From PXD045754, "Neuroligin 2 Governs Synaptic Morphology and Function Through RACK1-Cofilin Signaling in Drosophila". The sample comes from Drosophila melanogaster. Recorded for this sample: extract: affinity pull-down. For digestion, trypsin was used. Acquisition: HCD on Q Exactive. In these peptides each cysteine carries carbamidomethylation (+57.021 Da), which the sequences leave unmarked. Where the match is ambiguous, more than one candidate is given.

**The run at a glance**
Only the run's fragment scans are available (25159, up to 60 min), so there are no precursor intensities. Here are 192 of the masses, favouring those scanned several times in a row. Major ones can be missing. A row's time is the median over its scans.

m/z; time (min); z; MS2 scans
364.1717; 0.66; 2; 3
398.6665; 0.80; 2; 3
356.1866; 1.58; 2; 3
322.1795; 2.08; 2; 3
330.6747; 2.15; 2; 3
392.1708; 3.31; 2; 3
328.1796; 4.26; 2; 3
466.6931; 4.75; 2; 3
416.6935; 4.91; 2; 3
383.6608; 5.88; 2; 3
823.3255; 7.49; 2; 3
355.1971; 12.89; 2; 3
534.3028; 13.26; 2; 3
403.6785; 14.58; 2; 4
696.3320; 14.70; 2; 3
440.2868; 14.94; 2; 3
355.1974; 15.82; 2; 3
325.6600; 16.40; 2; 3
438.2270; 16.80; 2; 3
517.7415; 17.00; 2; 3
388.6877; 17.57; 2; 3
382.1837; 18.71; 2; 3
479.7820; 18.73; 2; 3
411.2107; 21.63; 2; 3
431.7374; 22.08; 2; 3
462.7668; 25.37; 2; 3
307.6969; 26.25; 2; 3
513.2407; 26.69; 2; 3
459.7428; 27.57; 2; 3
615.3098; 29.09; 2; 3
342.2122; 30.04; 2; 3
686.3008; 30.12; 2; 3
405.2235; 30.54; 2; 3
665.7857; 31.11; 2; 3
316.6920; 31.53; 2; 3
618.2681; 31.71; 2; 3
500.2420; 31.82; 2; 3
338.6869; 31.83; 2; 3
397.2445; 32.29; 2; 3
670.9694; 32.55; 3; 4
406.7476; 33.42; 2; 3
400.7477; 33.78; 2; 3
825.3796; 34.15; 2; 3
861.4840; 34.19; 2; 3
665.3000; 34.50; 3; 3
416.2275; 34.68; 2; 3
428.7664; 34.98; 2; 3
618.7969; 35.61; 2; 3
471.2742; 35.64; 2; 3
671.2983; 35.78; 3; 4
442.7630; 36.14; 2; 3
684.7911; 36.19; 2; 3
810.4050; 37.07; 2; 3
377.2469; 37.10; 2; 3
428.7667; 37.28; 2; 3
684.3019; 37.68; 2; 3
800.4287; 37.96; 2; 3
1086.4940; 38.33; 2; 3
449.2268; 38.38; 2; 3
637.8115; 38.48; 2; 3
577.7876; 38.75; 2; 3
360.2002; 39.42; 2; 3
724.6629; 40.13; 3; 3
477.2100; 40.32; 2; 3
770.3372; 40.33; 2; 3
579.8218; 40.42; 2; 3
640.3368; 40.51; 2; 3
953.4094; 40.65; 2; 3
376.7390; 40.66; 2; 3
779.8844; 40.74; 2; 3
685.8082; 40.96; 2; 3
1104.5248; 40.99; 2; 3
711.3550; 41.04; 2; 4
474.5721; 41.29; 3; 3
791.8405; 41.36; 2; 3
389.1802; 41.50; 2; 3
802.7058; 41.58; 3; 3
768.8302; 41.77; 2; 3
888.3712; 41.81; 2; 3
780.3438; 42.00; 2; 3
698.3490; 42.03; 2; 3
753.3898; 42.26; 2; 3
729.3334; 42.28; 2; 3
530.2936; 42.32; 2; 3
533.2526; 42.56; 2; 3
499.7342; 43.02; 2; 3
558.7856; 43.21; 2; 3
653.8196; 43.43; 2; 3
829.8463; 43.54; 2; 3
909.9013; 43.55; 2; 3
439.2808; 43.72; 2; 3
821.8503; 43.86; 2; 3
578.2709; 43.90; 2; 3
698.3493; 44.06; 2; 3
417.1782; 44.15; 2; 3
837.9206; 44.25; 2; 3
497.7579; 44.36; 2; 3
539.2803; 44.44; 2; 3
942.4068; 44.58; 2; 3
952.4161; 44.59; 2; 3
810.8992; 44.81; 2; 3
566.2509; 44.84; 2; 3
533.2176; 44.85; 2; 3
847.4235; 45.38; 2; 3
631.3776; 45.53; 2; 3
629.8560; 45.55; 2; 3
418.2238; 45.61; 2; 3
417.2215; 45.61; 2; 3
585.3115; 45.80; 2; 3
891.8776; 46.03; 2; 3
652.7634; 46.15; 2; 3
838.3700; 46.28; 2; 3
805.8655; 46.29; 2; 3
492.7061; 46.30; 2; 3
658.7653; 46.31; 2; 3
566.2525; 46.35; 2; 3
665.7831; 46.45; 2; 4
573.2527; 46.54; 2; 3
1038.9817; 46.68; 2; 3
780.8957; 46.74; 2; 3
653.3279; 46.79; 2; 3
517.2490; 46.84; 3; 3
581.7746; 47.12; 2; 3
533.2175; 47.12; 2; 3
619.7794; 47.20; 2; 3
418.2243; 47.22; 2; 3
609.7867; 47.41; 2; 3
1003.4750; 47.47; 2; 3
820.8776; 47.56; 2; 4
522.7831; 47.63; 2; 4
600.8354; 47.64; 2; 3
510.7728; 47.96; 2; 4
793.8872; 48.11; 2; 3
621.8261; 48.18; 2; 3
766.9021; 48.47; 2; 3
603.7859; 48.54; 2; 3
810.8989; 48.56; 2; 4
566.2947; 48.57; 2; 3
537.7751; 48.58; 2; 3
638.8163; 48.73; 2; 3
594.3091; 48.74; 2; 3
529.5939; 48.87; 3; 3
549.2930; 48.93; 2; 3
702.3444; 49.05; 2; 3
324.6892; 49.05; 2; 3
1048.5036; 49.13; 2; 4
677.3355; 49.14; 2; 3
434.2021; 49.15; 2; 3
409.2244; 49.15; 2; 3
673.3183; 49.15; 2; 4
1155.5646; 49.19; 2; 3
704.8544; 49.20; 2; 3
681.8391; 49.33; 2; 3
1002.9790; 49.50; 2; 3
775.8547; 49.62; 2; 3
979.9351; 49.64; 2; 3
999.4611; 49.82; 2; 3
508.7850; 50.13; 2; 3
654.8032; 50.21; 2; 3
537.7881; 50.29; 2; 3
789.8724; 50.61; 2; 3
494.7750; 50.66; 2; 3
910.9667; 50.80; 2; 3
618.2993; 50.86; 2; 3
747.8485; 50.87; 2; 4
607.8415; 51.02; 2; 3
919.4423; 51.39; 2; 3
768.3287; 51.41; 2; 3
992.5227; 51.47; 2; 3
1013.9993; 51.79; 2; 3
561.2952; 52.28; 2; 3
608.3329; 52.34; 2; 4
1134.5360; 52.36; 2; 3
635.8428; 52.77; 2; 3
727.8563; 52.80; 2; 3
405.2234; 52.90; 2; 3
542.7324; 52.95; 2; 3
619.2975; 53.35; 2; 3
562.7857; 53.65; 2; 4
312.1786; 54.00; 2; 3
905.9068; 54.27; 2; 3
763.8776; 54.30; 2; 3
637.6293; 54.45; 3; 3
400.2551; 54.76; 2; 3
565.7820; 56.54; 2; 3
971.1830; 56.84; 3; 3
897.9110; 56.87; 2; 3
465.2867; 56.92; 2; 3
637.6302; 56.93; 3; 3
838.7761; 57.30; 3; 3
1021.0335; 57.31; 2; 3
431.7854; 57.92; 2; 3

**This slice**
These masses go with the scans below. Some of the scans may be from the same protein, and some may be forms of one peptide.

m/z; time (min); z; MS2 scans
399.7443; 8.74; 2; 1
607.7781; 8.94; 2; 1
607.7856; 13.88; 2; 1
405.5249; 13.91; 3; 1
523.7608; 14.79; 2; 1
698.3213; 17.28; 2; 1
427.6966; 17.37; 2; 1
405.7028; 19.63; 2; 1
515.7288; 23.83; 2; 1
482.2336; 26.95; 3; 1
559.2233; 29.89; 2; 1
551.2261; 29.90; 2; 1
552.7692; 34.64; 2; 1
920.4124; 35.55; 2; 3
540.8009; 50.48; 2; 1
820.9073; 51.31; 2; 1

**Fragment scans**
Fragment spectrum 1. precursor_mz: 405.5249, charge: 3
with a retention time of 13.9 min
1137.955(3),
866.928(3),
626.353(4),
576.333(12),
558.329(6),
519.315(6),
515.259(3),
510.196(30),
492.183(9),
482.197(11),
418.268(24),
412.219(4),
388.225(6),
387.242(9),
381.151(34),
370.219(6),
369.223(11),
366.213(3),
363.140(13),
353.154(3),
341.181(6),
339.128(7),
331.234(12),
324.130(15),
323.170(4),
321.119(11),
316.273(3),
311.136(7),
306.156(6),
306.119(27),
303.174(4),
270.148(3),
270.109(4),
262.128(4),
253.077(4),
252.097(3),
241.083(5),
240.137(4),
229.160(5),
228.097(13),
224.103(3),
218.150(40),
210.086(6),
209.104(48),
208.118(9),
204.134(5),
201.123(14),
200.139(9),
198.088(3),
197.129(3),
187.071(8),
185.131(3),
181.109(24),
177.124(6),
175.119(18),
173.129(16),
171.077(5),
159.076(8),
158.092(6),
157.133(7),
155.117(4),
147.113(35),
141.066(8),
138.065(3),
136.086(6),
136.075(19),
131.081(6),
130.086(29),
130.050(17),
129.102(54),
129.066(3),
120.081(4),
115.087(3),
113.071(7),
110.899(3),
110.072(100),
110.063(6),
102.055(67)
Fragment annotation: 147.113 (y1 +K) | 218.150 (y2 +A) | 331.234 (y3 +L) | 418.268 (y4 +S) | 519.315 (y5 +T) | 576.333 (y6 +G) | 209.104 (b2 +HA) | 324.130 (b3 +D) | 381.151 (b4 +G) | 510.196 (b5 +E) | 129.102 (y1-H2O) | 130.086 (y1-NH3) | 200.139 (y2-H2O) | 201.123 (y2-NH3) | 558.329 (y6-H2O) | 306.119 (b3-H2O) | 363.140 (b4-H2O) | 492.183 (b5-H2O) | 181.109 (a2) | 353.154 (a4) | 482.197 (a5) | 131.081 (internal-GT-CO) | 141.066 (internal-GT-H2O) | 159.076 (internal-GT) | 187.071 (internal-AD) | 102.055 (Imm-E) | 110.072 (Imm-H)
Possible sequences:
1) HADGEEGTSLAK: confident
Source protein: Protein clueless (clu, A1ZAB5)

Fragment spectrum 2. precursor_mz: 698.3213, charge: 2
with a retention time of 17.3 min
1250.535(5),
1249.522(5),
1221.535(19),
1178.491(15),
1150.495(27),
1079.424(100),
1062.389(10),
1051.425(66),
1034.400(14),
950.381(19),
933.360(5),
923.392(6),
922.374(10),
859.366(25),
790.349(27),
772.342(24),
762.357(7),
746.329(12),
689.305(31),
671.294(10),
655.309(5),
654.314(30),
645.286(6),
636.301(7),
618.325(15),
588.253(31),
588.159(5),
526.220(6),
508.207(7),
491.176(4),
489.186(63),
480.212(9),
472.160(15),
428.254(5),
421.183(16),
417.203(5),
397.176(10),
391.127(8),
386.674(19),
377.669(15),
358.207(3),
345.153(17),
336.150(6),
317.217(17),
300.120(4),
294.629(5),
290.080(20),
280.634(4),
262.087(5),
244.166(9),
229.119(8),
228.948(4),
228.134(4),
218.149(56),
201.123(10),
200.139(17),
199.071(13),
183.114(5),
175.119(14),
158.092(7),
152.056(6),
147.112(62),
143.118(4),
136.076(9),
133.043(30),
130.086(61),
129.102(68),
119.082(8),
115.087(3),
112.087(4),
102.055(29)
Fragment annotation: 147.112 (y1 +K) | 218.149 (y2 +A) | 317.217 (y3 +V) | 489.186 (b4) | 588.253 (b5 +V) | 689.305 (b6 +T) | 345.153 (b6^2) | 790.349 (b7 +T) | 950.381 (b8 +C) | 1079.424 (b9 +E) | 1178.491 (b10 +V) | 1249.522 (b11 +A) | 129.102 (y1-H2O) | 130.086 (y1-NH3) | 200.139 (y2-H2O) | 201.123 (y2-NH3) | 428.254 (y4-H2O) | 472.160 (b4-NH3) | 671.294 (b6-H2O) | 336.150 (b6-H2O^2) | 772.342 (b7-H2O) | 386.674 (b7-H2O^2) | 933.360 (b8-NH3) | 1062.389 (b9-NH3) | 762.357 (a7) | 1051.425 (a9) | 1150.495 (a10) | 1221.535 (a11) | 229.119 (internal-EV) | 262.087 (internal-TC) | 290.080 (internal-CE) | 391.127 (internal-TCE) | 102.055 (Imm-E) | 112.087 (Imm-R-NH3) | 133.043 (Imm-C(cam)) | 1250.535 (b11 iso1)
Possible sequences:
1) RGCDVTTCEVAK: confident
Source protein: Coronin (coro, A0A0B4KEJ7)

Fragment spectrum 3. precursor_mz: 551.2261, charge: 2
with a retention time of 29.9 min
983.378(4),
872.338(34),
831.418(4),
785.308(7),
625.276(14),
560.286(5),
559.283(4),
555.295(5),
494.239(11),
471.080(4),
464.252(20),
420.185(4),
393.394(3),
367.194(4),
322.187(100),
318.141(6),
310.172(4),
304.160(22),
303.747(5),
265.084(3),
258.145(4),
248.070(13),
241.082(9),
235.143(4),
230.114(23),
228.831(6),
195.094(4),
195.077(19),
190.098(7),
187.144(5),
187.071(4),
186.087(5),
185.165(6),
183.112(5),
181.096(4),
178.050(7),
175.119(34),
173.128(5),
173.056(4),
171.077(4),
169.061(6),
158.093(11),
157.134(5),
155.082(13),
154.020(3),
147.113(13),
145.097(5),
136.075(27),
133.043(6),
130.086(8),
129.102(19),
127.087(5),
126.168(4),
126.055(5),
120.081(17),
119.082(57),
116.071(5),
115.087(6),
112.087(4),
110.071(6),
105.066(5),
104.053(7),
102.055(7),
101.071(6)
Fragment annotation: 175.119 (y1 +R) | 322.187 (y2 +F) | 494.239 (y4 +GD) | 625.276 (y5 +M) | 785.308 (y6 +C) | 872.338 (y7 +S) | 230.114 (b2 +TQ) | 158.093 (y1-NH3) | 420.185 (y3-NH3) | 983.378 (y8-NH3) | 101.071 (Imm-Q) | 104.053 (Imm-M) | 112.087 (Imm-R-NH3) | 120.081 (Imm-F) | 133.043 (Imm-C(cam))
Possible sequences:
1) TQSCMGDFR: confident
Source protein: Protein clueless (clu, A1ZAB5)

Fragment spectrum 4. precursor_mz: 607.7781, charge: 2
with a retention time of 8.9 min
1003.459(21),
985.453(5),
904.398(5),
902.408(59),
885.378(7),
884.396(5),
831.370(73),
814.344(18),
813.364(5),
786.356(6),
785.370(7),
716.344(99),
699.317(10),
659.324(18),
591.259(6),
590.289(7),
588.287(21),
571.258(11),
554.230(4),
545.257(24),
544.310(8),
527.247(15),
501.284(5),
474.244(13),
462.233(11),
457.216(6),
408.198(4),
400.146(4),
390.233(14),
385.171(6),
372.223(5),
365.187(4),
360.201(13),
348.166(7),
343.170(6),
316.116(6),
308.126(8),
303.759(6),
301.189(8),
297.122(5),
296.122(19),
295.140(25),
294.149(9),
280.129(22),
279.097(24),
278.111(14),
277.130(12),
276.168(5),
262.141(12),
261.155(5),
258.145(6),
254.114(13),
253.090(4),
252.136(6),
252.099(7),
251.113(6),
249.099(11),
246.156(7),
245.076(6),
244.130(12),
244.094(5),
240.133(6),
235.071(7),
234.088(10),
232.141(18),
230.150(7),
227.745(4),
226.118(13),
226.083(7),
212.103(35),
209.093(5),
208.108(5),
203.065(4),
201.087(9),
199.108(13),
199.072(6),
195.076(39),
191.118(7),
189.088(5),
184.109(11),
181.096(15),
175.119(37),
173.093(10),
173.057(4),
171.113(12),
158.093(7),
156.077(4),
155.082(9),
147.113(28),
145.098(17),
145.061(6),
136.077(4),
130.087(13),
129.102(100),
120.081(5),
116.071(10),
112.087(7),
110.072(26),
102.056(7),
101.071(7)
Fragment annotation: 175.119 (y1 +R) | 232.141 (y2 +G) | 360.201 (y3 +Q) | 474.244 (y4 +N) | 588.287 (y5 +N) | 659.324 (y6 +A) | 716.344 (y7 +G) | 831.370 (y8 +N(+0.98)) | 902.408 (y9 +A) | 1003.459 (y10 +T) | 212.103 (b2 +NP) | 158.093 (y1-NH3) | 343.170 (y3-NH3) | 457.216 (y4-NH3) | 571.258 (y5-NH3) | 699.317 (y7-NH3) | 814.344 (y8-NH3) | 885.378 (y9-NH3) | 985.453 (y10-H2O) | 195.076 (b2-NH3) | 295.140 (b3-H2O) | 296.122 (b3-NH3) | 184.109 (a2) | 145.061 (internal-N(+0.98)G-CO) | 145.098 (internal-TA-CO) | 155.082 (internal-TA-H2O) | 171.113 (internal-PT-CO) | 173.057 (internal-N(+0.98)G) | 173.093 (internal-TA) | 181.096 (internal-PT-H2O) | 199.108 (internal-PT) | 244.094 (internal-AN(+0.98)G) | 385.171 (internal-PTAN(+0.98)) | 101.071 (Imm-Q) | 112.087 (Imm-R-NH3)
Possible sequences:
1) NPTAN(+0.98)GANNQGR: confident
Source protein: FI06040p (CG11844-RB, B5RIY3)

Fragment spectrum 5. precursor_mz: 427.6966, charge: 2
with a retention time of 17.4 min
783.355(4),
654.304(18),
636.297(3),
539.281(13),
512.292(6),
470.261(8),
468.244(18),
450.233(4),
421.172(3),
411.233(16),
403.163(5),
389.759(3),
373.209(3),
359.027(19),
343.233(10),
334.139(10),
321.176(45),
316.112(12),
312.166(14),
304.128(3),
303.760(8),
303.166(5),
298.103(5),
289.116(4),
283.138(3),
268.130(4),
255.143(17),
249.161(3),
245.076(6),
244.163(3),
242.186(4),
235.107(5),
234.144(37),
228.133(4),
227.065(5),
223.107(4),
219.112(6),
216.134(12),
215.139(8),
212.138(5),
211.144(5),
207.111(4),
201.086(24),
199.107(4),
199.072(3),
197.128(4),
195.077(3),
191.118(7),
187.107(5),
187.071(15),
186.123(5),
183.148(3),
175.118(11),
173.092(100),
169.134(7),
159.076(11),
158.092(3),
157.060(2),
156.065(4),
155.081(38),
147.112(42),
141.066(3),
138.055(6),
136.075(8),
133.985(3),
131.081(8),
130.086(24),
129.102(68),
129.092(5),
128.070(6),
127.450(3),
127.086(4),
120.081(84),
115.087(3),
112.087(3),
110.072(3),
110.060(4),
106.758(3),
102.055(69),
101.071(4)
Fragment annotation: 147.112 (y1 +K) | 234.144 (y2 +S) | 321.176 (y3 +S) | 468.244 (y4 +F) | 539.281 (y5 +A) | 654.304 (y6 +D) | 783.355 (y7 +E) | 201.086 (b2 +AE) | 316.112 (b3 +D) | 129.102 (y1-H2O) | 130.086 (y1-NH3) | 216.134 (y2-H2O) | 303.166 (y3-H2O) | 450.233 (y4-H2O) | 636.297 (y6-H2O) | 298.103 (b3-H2O) | 173.092 (a2) | 159.076 (internal-DA-CO) | 187.071 (internal-DA) | 191.118 (internal-AF-CO) | 207.111 (internal-FS-CO) | 219.112 (internal-AF) | 227.065 (internal-ED-H2O) | 235.107 (internal-FS) | 245.076 (internal-ED) | 334.139 (internal-DAF) | 421.172 (internal-DAFS) | 102.055 (Imm-E) | 120.081 (Imm-F)
Possible sequences:
1) AEDAFSSK: confident
Source protein: Protein clueless (clu, A1ZAB5)

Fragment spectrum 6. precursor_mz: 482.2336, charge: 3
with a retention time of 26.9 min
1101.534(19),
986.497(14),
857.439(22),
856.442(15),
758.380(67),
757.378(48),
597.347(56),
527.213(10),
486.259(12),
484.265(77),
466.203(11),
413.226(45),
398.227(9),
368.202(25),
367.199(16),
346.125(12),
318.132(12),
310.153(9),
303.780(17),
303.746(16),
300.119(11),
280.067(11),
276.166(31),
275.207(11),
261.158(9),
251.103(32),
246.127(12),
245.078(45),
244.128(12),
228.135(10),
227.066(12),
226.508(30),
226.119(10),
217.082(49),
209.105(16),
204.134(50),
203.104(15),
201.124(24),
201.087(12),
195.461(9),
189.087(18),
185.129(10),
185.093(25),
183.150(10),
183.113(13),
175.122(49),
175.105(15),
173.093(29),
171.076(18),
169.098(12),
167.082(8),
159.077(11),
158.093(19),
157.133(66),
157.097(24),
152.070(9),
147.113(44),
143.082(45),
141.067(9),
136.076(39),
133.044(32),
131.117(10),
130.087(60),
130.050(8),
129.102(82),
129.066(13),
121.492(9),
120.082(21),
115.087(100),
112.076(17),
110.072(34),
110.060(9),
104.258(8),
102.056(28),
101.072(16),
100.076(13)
Fragment annotation: 175.122 (y1 +R) | 276.166 (y2 +T) | 413.226 (y3 +H) | 484.265 (y4 +A) | 597.347 (y5 +L) | 757.378 (y6 +C) | 856.442 (y7 +V) | 143.082 (b2 +AA) | 244.128 (b3 +T) | 158.093 (y1-NH3) | 226.119 (b3-H2O) | 115.087 (a2) | 300.119 (internal-TTD-H2O) | 310.153 (internal-AHT) | 318.132 (internal-TTD) | 346.125 (internal-TDE) | 102.056 (Imm-E) | 110.072 (Imm-H) | 133.044 (Imm-C(cam))
Possible sequences:
1) AATTDEVCLAHTR: confident
Source protein: Protein deacetylase HDAC6 (HDAC6, M9PJN5)

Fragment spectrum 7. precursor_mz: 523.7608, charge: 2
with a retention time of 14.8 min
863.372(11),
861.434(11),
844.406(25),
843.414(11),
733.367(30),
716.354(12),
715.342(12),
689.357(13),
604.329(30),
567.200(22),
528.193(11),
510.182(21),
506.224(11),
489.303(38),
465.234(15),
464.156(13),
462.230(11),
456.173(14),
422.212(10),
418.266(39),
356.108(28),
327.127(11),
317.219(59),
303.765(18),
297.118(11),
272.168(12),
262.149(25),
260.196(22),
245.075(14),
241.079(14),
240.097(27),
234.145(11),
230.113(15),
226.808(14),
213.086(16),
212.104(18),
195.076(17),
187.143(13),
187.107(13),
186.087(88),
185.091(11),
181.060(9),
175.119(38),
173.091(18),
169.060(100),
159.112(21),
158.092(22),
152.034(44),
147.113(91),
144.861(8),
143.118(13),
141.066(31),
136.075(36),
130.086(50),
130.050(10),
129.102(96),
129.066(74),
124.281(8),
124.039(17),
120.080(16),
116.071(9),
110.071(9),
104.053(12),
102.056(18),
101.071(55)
Fragment annotation: 147.113 (y1 +K) | 260.196 (y2 +L) | 317.219 (y3 +G) | 418.266 (y4 +T) | 489.303 (y5 +A) | 604.329 (y6 +D) | 733.367 (y7 +E) | 861.434 (y8 +Q) | 186.087 (b2 +GQ) | 129.102 (y1-H2O) | 130.086 (y1-NH3) | 843.414 (y8-H2O) | 844.406 (y8-NH3) | 422.212 (y8-H2O^2) | 169.060 (b2-NH3) | 297.118 (b3-NH3) | 158.092 (a2) | 173.091 (internal-AT) | 212.104 (internal-ATG-H2O) | 230.113 (internal-ATG) | 245.075 (internal-ED) | 101.071 (Imm-Q) | 102.056 (Imm-E)
Possible sequences:
1) GQQEDATGLK: confident
Source protein: DNA mismatch repair protein spellchecker 1 (spel1, P43248)

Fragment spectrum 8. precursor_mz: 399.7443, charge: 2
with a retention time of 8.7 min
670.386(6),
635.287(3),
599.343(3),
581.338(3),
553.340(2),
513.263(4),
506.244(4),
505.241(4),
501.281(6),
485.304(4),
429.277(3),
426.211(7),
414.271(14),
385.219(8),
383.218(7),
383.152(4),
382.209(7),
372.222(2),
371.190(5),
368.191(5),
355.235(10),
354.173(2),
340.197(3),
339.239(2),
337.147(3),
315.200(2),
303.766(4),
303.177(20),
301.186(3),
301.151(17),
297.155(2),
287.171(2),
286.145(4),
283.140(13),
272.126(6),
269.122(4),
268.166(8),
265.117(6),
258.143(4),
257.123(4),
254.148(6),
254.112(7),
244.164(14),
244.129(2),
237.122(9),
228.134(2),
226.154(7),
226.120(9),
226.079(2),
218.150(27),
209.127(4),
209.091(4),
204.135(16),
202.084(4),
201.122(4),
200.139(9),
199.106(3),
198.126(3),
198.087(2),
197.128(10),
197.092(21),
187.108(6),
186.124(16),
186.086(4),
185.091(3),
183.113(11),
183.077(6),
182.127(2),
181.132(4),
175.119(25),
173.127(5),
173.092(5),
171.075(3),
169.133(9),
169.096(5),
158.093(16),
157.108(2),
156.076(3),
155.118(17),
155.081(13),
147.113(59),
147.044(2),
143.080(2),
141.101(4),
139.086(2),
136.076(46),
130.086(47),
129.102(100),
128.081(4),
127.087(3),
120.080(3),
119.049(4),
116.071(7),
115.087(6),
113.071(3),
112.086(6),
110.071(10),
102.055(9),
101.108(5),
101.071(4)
Fragment annotation: 147.113 (y1 +K) | 218.150 (y2 +A) | 414.271 (y4 +PV) | 485.304 (y5 +A) | 670.386 (y7 +AN) | 200.139 (b2 +KA) | 385.219 (b4 +NA) | 581.338 (b6 +PV) | 129.102 (y1-H2O) | 130.086 (y1-NH3) | 201.122 (y2-NH3) | 182.127 (b2-H2O) | 183.113 (b2-NH3) | 297.155 (b3-NH3) | 368.191 (b4-NH3) | 101.108 (a1) | 257.123 (internal-ANA) | 268.166 (internal-APV) | 283.140 (internal-NAP) | 382.209 (internal-NAPV)
Possible sequences:
1) KANAPVAK: confident
Source protein: FI06040p (CG11844-RB, B5RIY3)

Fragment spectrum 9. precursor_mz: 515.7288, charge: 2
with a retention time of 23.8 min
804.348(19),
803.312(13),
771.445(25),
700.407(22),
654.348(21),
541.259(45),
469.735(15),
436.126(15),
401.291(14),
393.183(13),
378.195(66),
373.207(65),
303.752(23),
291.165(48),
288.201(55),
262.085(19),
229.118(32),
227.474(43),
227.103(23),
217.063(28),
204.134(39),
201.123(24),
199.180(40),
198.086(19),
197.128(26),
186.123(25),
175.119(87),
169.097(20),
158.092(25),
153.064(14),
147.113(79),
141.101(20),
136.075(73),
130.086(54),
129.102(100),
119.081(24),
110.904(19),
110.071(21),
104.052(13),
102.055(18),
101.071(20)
Fragment annotation: 147.113 (y1 +K) | 204.134 (y2 +G) | 291.165 (y3 +S) | 378.195 (y4 +S) | 541.259 (y5 +Y) | 654.348 (y6 +I) | 262.085 (b2 +M(+15.99)N) | 129.102 (y1-H2O) | 130.086 (y1-NH3) | 186.123 (y2-H2O) | 198.086 (b2-CH4SO) | 104.052 (Imm-M) | 136.075 (Imm-Y)
Possible sequences:
1) M(+15.99)NDIYSSGK: confident
Source protein: Protein clueless (clu, A1ZAB5)

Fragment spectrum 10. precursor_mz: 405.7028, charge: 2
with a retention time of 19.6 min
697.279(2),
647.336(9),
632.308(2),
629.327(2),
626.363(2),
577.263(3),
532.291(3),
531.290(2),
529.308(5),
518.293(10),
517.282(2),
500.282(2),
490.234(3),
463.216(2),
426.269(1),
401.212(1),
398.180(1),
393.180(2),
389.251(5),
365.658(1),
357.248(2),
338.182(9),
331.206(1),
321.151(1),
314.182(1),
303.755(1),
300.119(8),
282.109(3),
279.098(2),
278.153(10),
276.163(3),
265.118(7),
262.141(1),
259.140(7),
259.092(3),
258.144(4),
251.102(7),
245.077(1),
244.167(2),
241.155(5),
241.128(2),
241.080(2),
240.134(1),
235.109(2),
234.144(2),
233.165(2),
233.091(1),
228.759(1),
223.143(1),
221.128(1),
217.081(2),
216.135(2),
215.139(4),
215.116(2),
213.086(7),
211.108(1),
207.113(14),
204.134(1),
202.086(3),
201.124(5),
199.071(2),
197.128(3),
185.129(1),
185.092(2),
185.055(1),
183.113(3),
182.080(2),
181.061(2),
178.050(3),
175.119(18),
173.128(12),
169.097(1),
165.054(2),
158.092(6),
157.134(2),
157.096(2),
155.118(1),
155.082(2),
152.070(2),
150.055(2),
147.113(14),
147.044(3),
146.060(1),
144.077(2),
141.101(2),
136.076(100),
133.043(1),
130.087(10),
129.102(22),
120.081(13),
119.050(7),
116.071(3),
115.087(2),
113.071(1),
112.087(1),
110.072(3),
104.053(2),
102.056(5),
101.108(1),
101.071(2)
Fragment annotation: 147.113 (y1 +K) | 262.141 (y2 +D) | 463.216 (y4 +SN) | 201.124 (b2 +TV) | 129.102 (y1-H2O) | 130.087 (y1-NH3) | 183.113 (b2-H2O) | 173.128 (a2) | 101.108 (Imm-K) | 120.081 (Imm-F)
Possible sequences:
1) TVFSNDK: probable
Source protein: Nucleolar complex protein 3 (Noc3, Q9VI82)

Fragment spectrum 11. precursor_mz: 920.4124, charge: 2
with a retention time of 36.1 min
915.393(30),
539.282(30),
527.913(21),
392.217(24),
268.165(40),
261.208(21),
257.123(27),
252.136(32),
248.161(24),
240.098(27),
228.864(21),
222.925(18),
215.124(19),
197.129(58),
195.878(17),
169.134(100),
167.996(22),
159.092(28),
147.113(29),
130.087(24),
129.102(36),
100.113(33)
Fragment annotation: no assignments
Possible sequences: no confident match

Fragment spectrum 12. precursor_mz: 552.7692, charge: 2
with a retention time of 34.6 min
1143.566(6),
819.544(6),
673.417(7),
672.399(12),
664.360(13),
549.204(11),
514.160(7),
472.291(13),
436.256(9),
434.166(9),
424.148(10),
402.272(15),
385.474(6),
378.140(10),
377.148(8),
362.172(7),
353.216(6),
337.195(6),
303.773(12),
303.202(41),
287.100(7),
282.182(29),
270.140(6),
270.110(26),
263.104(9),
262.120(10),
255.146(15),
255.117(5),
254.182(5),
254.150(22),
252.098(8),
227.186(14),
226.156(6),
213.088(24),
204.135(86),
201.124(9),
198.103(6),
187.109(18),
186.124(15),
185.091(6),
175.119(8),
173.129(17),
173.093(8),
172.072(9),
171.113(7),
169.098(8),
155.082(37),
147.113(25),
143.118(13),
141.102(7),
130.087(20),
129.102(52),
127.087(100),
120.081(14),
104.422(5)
Fragment annotation: 147.113 (y1 +K) | 204.135 (y2 +G) | 303.202 (y3 +V) | 402.272 (y4 +V) | 664.360 (y6 +FD) | 155.082 (b2 +GP) | 270.110 (b3 +D) | 129.102 (y1-H2O) | 130.087 (y1-NH3) | 186.124 (y2-H2O) | 187.109 (y2-NH3) | 252.098 (b3-H2O) | 424.148 (b5-NH3) | 127.087 (a2) | 172.072 (internal-GN) | 185.091 (internal-PD-CO) | 213.088 (internal-PD) | 262.120 (internal-NF) | 263.104 (internal-FD) | 287.100 (internal-DGN) | 362.172 (internal-FDV) | 377.148 (internal-NFD) | 434.166 (internal-DGNF) | 120.081 (Imm-F)
Possible sequences:
1) GPDGNFDVVGK: confident
Source protein: Protein deacetylase HDAC6 (HDAC6, M9PJN5)

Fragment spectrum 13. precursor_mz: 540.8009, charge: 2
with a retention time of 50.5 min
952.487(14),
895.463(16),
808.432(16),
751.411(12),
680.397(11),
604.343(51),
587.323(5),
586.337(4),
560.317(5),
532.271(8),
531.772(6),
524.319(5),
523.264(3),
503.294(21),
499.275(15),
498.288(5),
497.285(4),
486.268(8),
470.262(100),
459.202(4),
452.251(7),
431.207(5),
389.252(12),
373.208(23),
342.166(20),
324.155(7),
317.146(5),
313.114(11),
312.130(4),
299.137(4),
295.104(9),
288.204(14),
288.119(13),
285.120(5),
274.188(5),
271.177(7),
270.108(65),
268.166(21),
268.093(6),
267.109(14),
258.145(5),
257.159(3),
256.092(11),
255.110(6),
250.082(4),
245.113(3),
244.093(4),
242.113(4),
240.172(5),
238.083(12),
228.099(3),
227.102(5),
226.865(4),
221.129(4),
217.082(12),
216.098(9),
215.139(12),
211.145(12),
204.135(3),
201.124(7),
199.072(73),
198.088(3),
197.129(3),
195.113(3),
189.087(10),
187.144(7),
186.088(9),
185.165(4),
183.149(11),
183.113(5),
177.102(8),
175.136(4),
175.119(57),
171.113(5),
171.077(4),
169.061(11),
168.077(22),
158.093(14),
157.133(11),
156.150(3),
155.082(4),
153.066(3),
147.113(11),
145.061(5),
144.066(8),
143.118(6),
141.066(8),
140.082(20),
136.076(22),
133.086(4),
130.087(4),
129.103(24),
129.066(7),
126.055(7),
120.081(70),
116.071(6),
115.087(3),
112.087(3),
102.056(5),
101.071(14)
Fragment annotation: 147.113 (y1 +K) | 373.208 (y3 +PE) | 470.262 (y4 +P) | 680.397 (y6 +PL) | 217.082 (b2 +DT) | 288.119 (b3 +A) | 129.103 (y1-H2O) | 130.087 (y1-NH3) | 258.145 (y2-H2O) | 452.251 (y4-H2O) | 199.072 (b2-H2O) | 270.108 (b3-H2O) | 189.087 (a2) | 324.155 (internal-PPE) | 102.056 (Imm-E)
Possible sequences:
1) DTAIPLPPEK: probable
Source protein: Protein deacetylase HDAC6 (HDAC6, M9PJN5)
Likely co-fragmented peptide: QGSGFTNTIR (2+), giving 175.119 (y1) | 186.088 (b2) | 288.204 (y2) | 389.252 (y3) | 503.294 (y4) | 604.343 (y5) | 751.411 (y6) | 808.432 (y7) | 895.463 (y8) | 952.487 (y9)

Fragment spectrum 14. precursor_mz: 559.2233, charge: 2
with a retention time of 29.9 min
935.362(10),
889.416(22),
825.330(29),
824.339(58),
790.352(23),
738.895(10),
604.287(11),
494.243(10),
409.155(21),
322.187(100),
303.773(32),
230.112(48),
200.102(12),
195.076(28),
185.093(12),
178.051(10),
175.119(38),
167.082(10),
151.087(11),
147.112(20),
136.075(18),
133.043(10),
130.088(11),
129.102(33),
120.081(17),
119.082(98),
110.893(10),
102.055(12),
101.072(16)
Compared with scan 3, this peptide measures about 15.99 Da heavier. Shared peaks include scan 3's b2, y1, y2 and y4.
Fragment annotation: 175.119 (y1 +R) | 322.187 (y2 +F) | 494.243 (y4 +GD) | 230.112 (b2 +TQ) | 824.339 (y7-CH4SO) | 101.072 (Imm-Q) | 120.081 (Imm-F) | 133.043 (Imm-C(cam))
Possible sequences:
1) TQSCM(+15.99)GDFR: confident
Source protein: Protein clueless (clu, A1ZAB5)

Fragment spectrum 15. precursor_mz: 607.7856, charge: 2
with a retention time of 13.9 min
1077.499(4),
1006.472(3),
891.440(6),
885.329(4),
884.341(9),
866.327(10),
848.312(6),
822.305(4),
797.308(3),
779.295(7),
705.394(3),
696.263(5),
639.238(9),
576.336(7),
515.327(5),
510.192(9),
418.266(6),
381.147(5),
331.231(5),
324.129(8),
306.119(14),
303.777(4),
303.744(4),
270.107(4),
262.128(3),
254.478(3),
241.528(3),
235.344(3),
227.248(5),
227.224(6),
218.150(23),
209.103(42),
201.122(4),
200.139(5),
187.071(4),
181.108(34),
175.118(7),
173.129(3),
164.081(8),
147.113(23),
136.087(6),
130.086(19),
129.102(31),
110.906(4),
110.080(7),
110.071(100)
The same neutral mass as scan 1, in a different charge state and at about the same time. Recurring here: that scan's b3, b4, b5, y1, y2, y3, y4 and y6.
Fragment annotation: 147.113 (y1 +K) | 218.150 (y2 +A) | 331.231 (y3 +L) | 418.266 (y4 +S) | 576.336 (y6 +GT) | 891.440 (y9 +GEE) | 1006.472 (y10 +D) | 1077.499 (y11 +A) | 209.103 (b2 +HA) | 324.129 (b3 +D) | 381.147 (b4 +G) | 510.192 (b5 +E) | 639.238 (b6 +E) | 696.263 (b7 +G) | 797.308 (b8 +T) | 884.341 (b9 +S) | 129.102 (y1-H2O) | 130.086 (y1-NH3) | 200.139 (y2-H2O) | 201.122 (y2-NH3) | 306.119 (b3-H2O) | 779.295 (b8-H2O) | 866.327 (b9-H2O) | 181.108 (a2) | 187.071 (internal-AD) | 110.071 (Imm-H)
Possible sequences:
1) HADGEEGTSLAK: confident
Source protein: Protein clueless (clu, A1ZAB5)

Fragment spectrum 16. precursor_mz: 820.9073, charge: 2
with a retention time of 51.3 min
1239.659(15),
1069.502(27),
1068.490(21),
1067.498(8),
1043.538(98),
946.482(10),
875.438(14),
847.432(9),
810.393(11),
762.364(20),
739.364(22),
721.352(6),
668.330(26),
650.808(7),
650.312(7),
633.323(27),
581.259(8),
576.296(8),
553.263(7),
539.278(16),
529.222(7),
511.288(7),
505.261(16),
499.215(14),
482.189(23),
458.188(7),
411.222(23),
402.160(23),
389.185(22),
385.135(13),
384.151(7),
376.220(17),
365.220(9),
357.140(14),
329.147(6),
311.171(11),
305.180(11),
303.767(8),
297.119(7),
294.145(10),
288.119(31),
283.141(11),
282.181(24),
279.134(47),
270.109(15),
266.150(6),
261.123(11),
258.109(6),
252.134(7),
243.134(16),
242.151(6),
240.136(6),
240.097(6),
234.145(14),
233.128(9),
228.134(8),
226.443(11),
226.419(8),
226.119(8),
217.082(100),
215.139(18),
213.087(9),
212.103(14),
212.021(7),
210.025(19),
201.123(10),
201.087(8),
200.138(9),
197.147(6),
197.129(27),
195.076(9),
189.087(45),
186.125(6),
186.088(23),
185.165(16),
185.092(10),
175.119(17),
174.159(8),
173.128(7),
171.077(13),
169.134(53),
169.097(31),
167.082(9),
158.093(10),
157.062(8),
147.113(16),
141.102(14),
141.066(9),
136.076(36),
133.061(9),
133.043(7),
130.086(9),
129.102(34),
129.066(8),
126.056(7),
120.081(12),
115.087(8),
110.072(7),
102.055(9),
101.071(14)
Fragment annotation: 147.113 (y1 +K) | 234.145 (y2 +S) | 305.180 (y3 +A) | 376.220 (y4 +A) | 505.261 (y5 +E) | 576.296 (y6 +A) | 633.323 (y7 +G) | 762.364 (y8 +E) | 946.482 (y10 +AL) | 1043.538 (y11 +P) | 1239.659 (y13 +PV) | 217.082 (b2 +SE) | 288.119 (b3 +A) | 402.160 (b4 +N) | 499.215 (b5 +P) | 129.102 (y1-H2O) | 130.086 (y1-NH3) | 270.109 (b3-H2O) | 384.151 (b4-H2O) | 385.135 (b4-NH3) | 482.189 (b5-NH3) | 581.259 (b6-NH3) | 189.087 (a2) | 240.097 (internal-EGA-H2O) | 258.109 (internal-EGA) | 282.181 (internal-PAL) | 283.141 (internal-ANP) | 311.171 (internal-NPV) | 329.147 (internal-GAEA) | 365.220 (internal-PVPA) | 411.222 (internal-PALE) | 102.055 (Imm-E)
Possible sequences:
1) SEANPVPALEGAEAASK: confident
Source protein: Protein clueless (clu, A1ZAB5)

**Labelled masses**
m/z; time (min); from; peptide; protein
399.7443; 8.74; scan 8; KANAPVAK; FI06040p (B5RIY3)
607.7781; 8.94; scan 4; NPTAN(+0.98)GANNQGR; FI06040p (B5RIY3)
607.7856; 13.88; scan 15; HADGEEGTSLAK; clu
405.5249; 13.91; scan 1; HADGEEGTSLAK; clu
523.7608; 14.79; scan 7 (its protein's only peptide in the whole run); GQQEDATGLK; spel1 (rests on one peptide)
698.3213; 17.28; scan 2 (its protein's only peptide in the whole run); RGCDVTTCEVAK; coro (rests on one peptide)
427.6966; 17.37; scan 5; AEDAFSSK; clu
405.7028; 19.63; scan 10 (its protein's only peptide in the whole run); TVFSNDK; Noc3 (rests on one peptide)
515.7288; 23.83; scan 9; M(+15.99)NDIYSSGK; clu
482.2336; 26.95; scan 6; AATTDEVCLAHTR; HDAC6
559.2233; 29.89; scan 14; TQSCM(+15.99)GDFR; clu
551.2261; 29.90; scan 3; TQSCMGDFR; clu
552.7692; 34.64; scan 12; GPDGNFDVVGK; HDAC6
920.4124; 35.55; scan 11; no label; -
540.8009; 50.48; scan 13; DTAIPLPPEK; HDAC6
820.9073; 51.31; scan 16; SEANPVPALEGAEAASK; clu

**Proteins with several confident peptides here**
- Scans 1, 3, 5, 9, 14, 15 and 16: 5 peptides of Protein clueless (clu, A1ZAB5). These scans cover residues 425-432, 729-745, 831-842, 1280-1288 and 1333-1341 of its 1448 residues.
- Scans 4 and 8: 2 peptides of FI06040p (CG11844-RB, B5RIY3). These scans cover residues 101-108 and 129-140 of its 451 residues.
- Scans 6, 12 and 13: 3 peptides of Protein deacetylase HDAC6 (HDAC6, M9PJN5). These scans cover residues 501-510, 583-595 and 735-745 of its 1179 residues.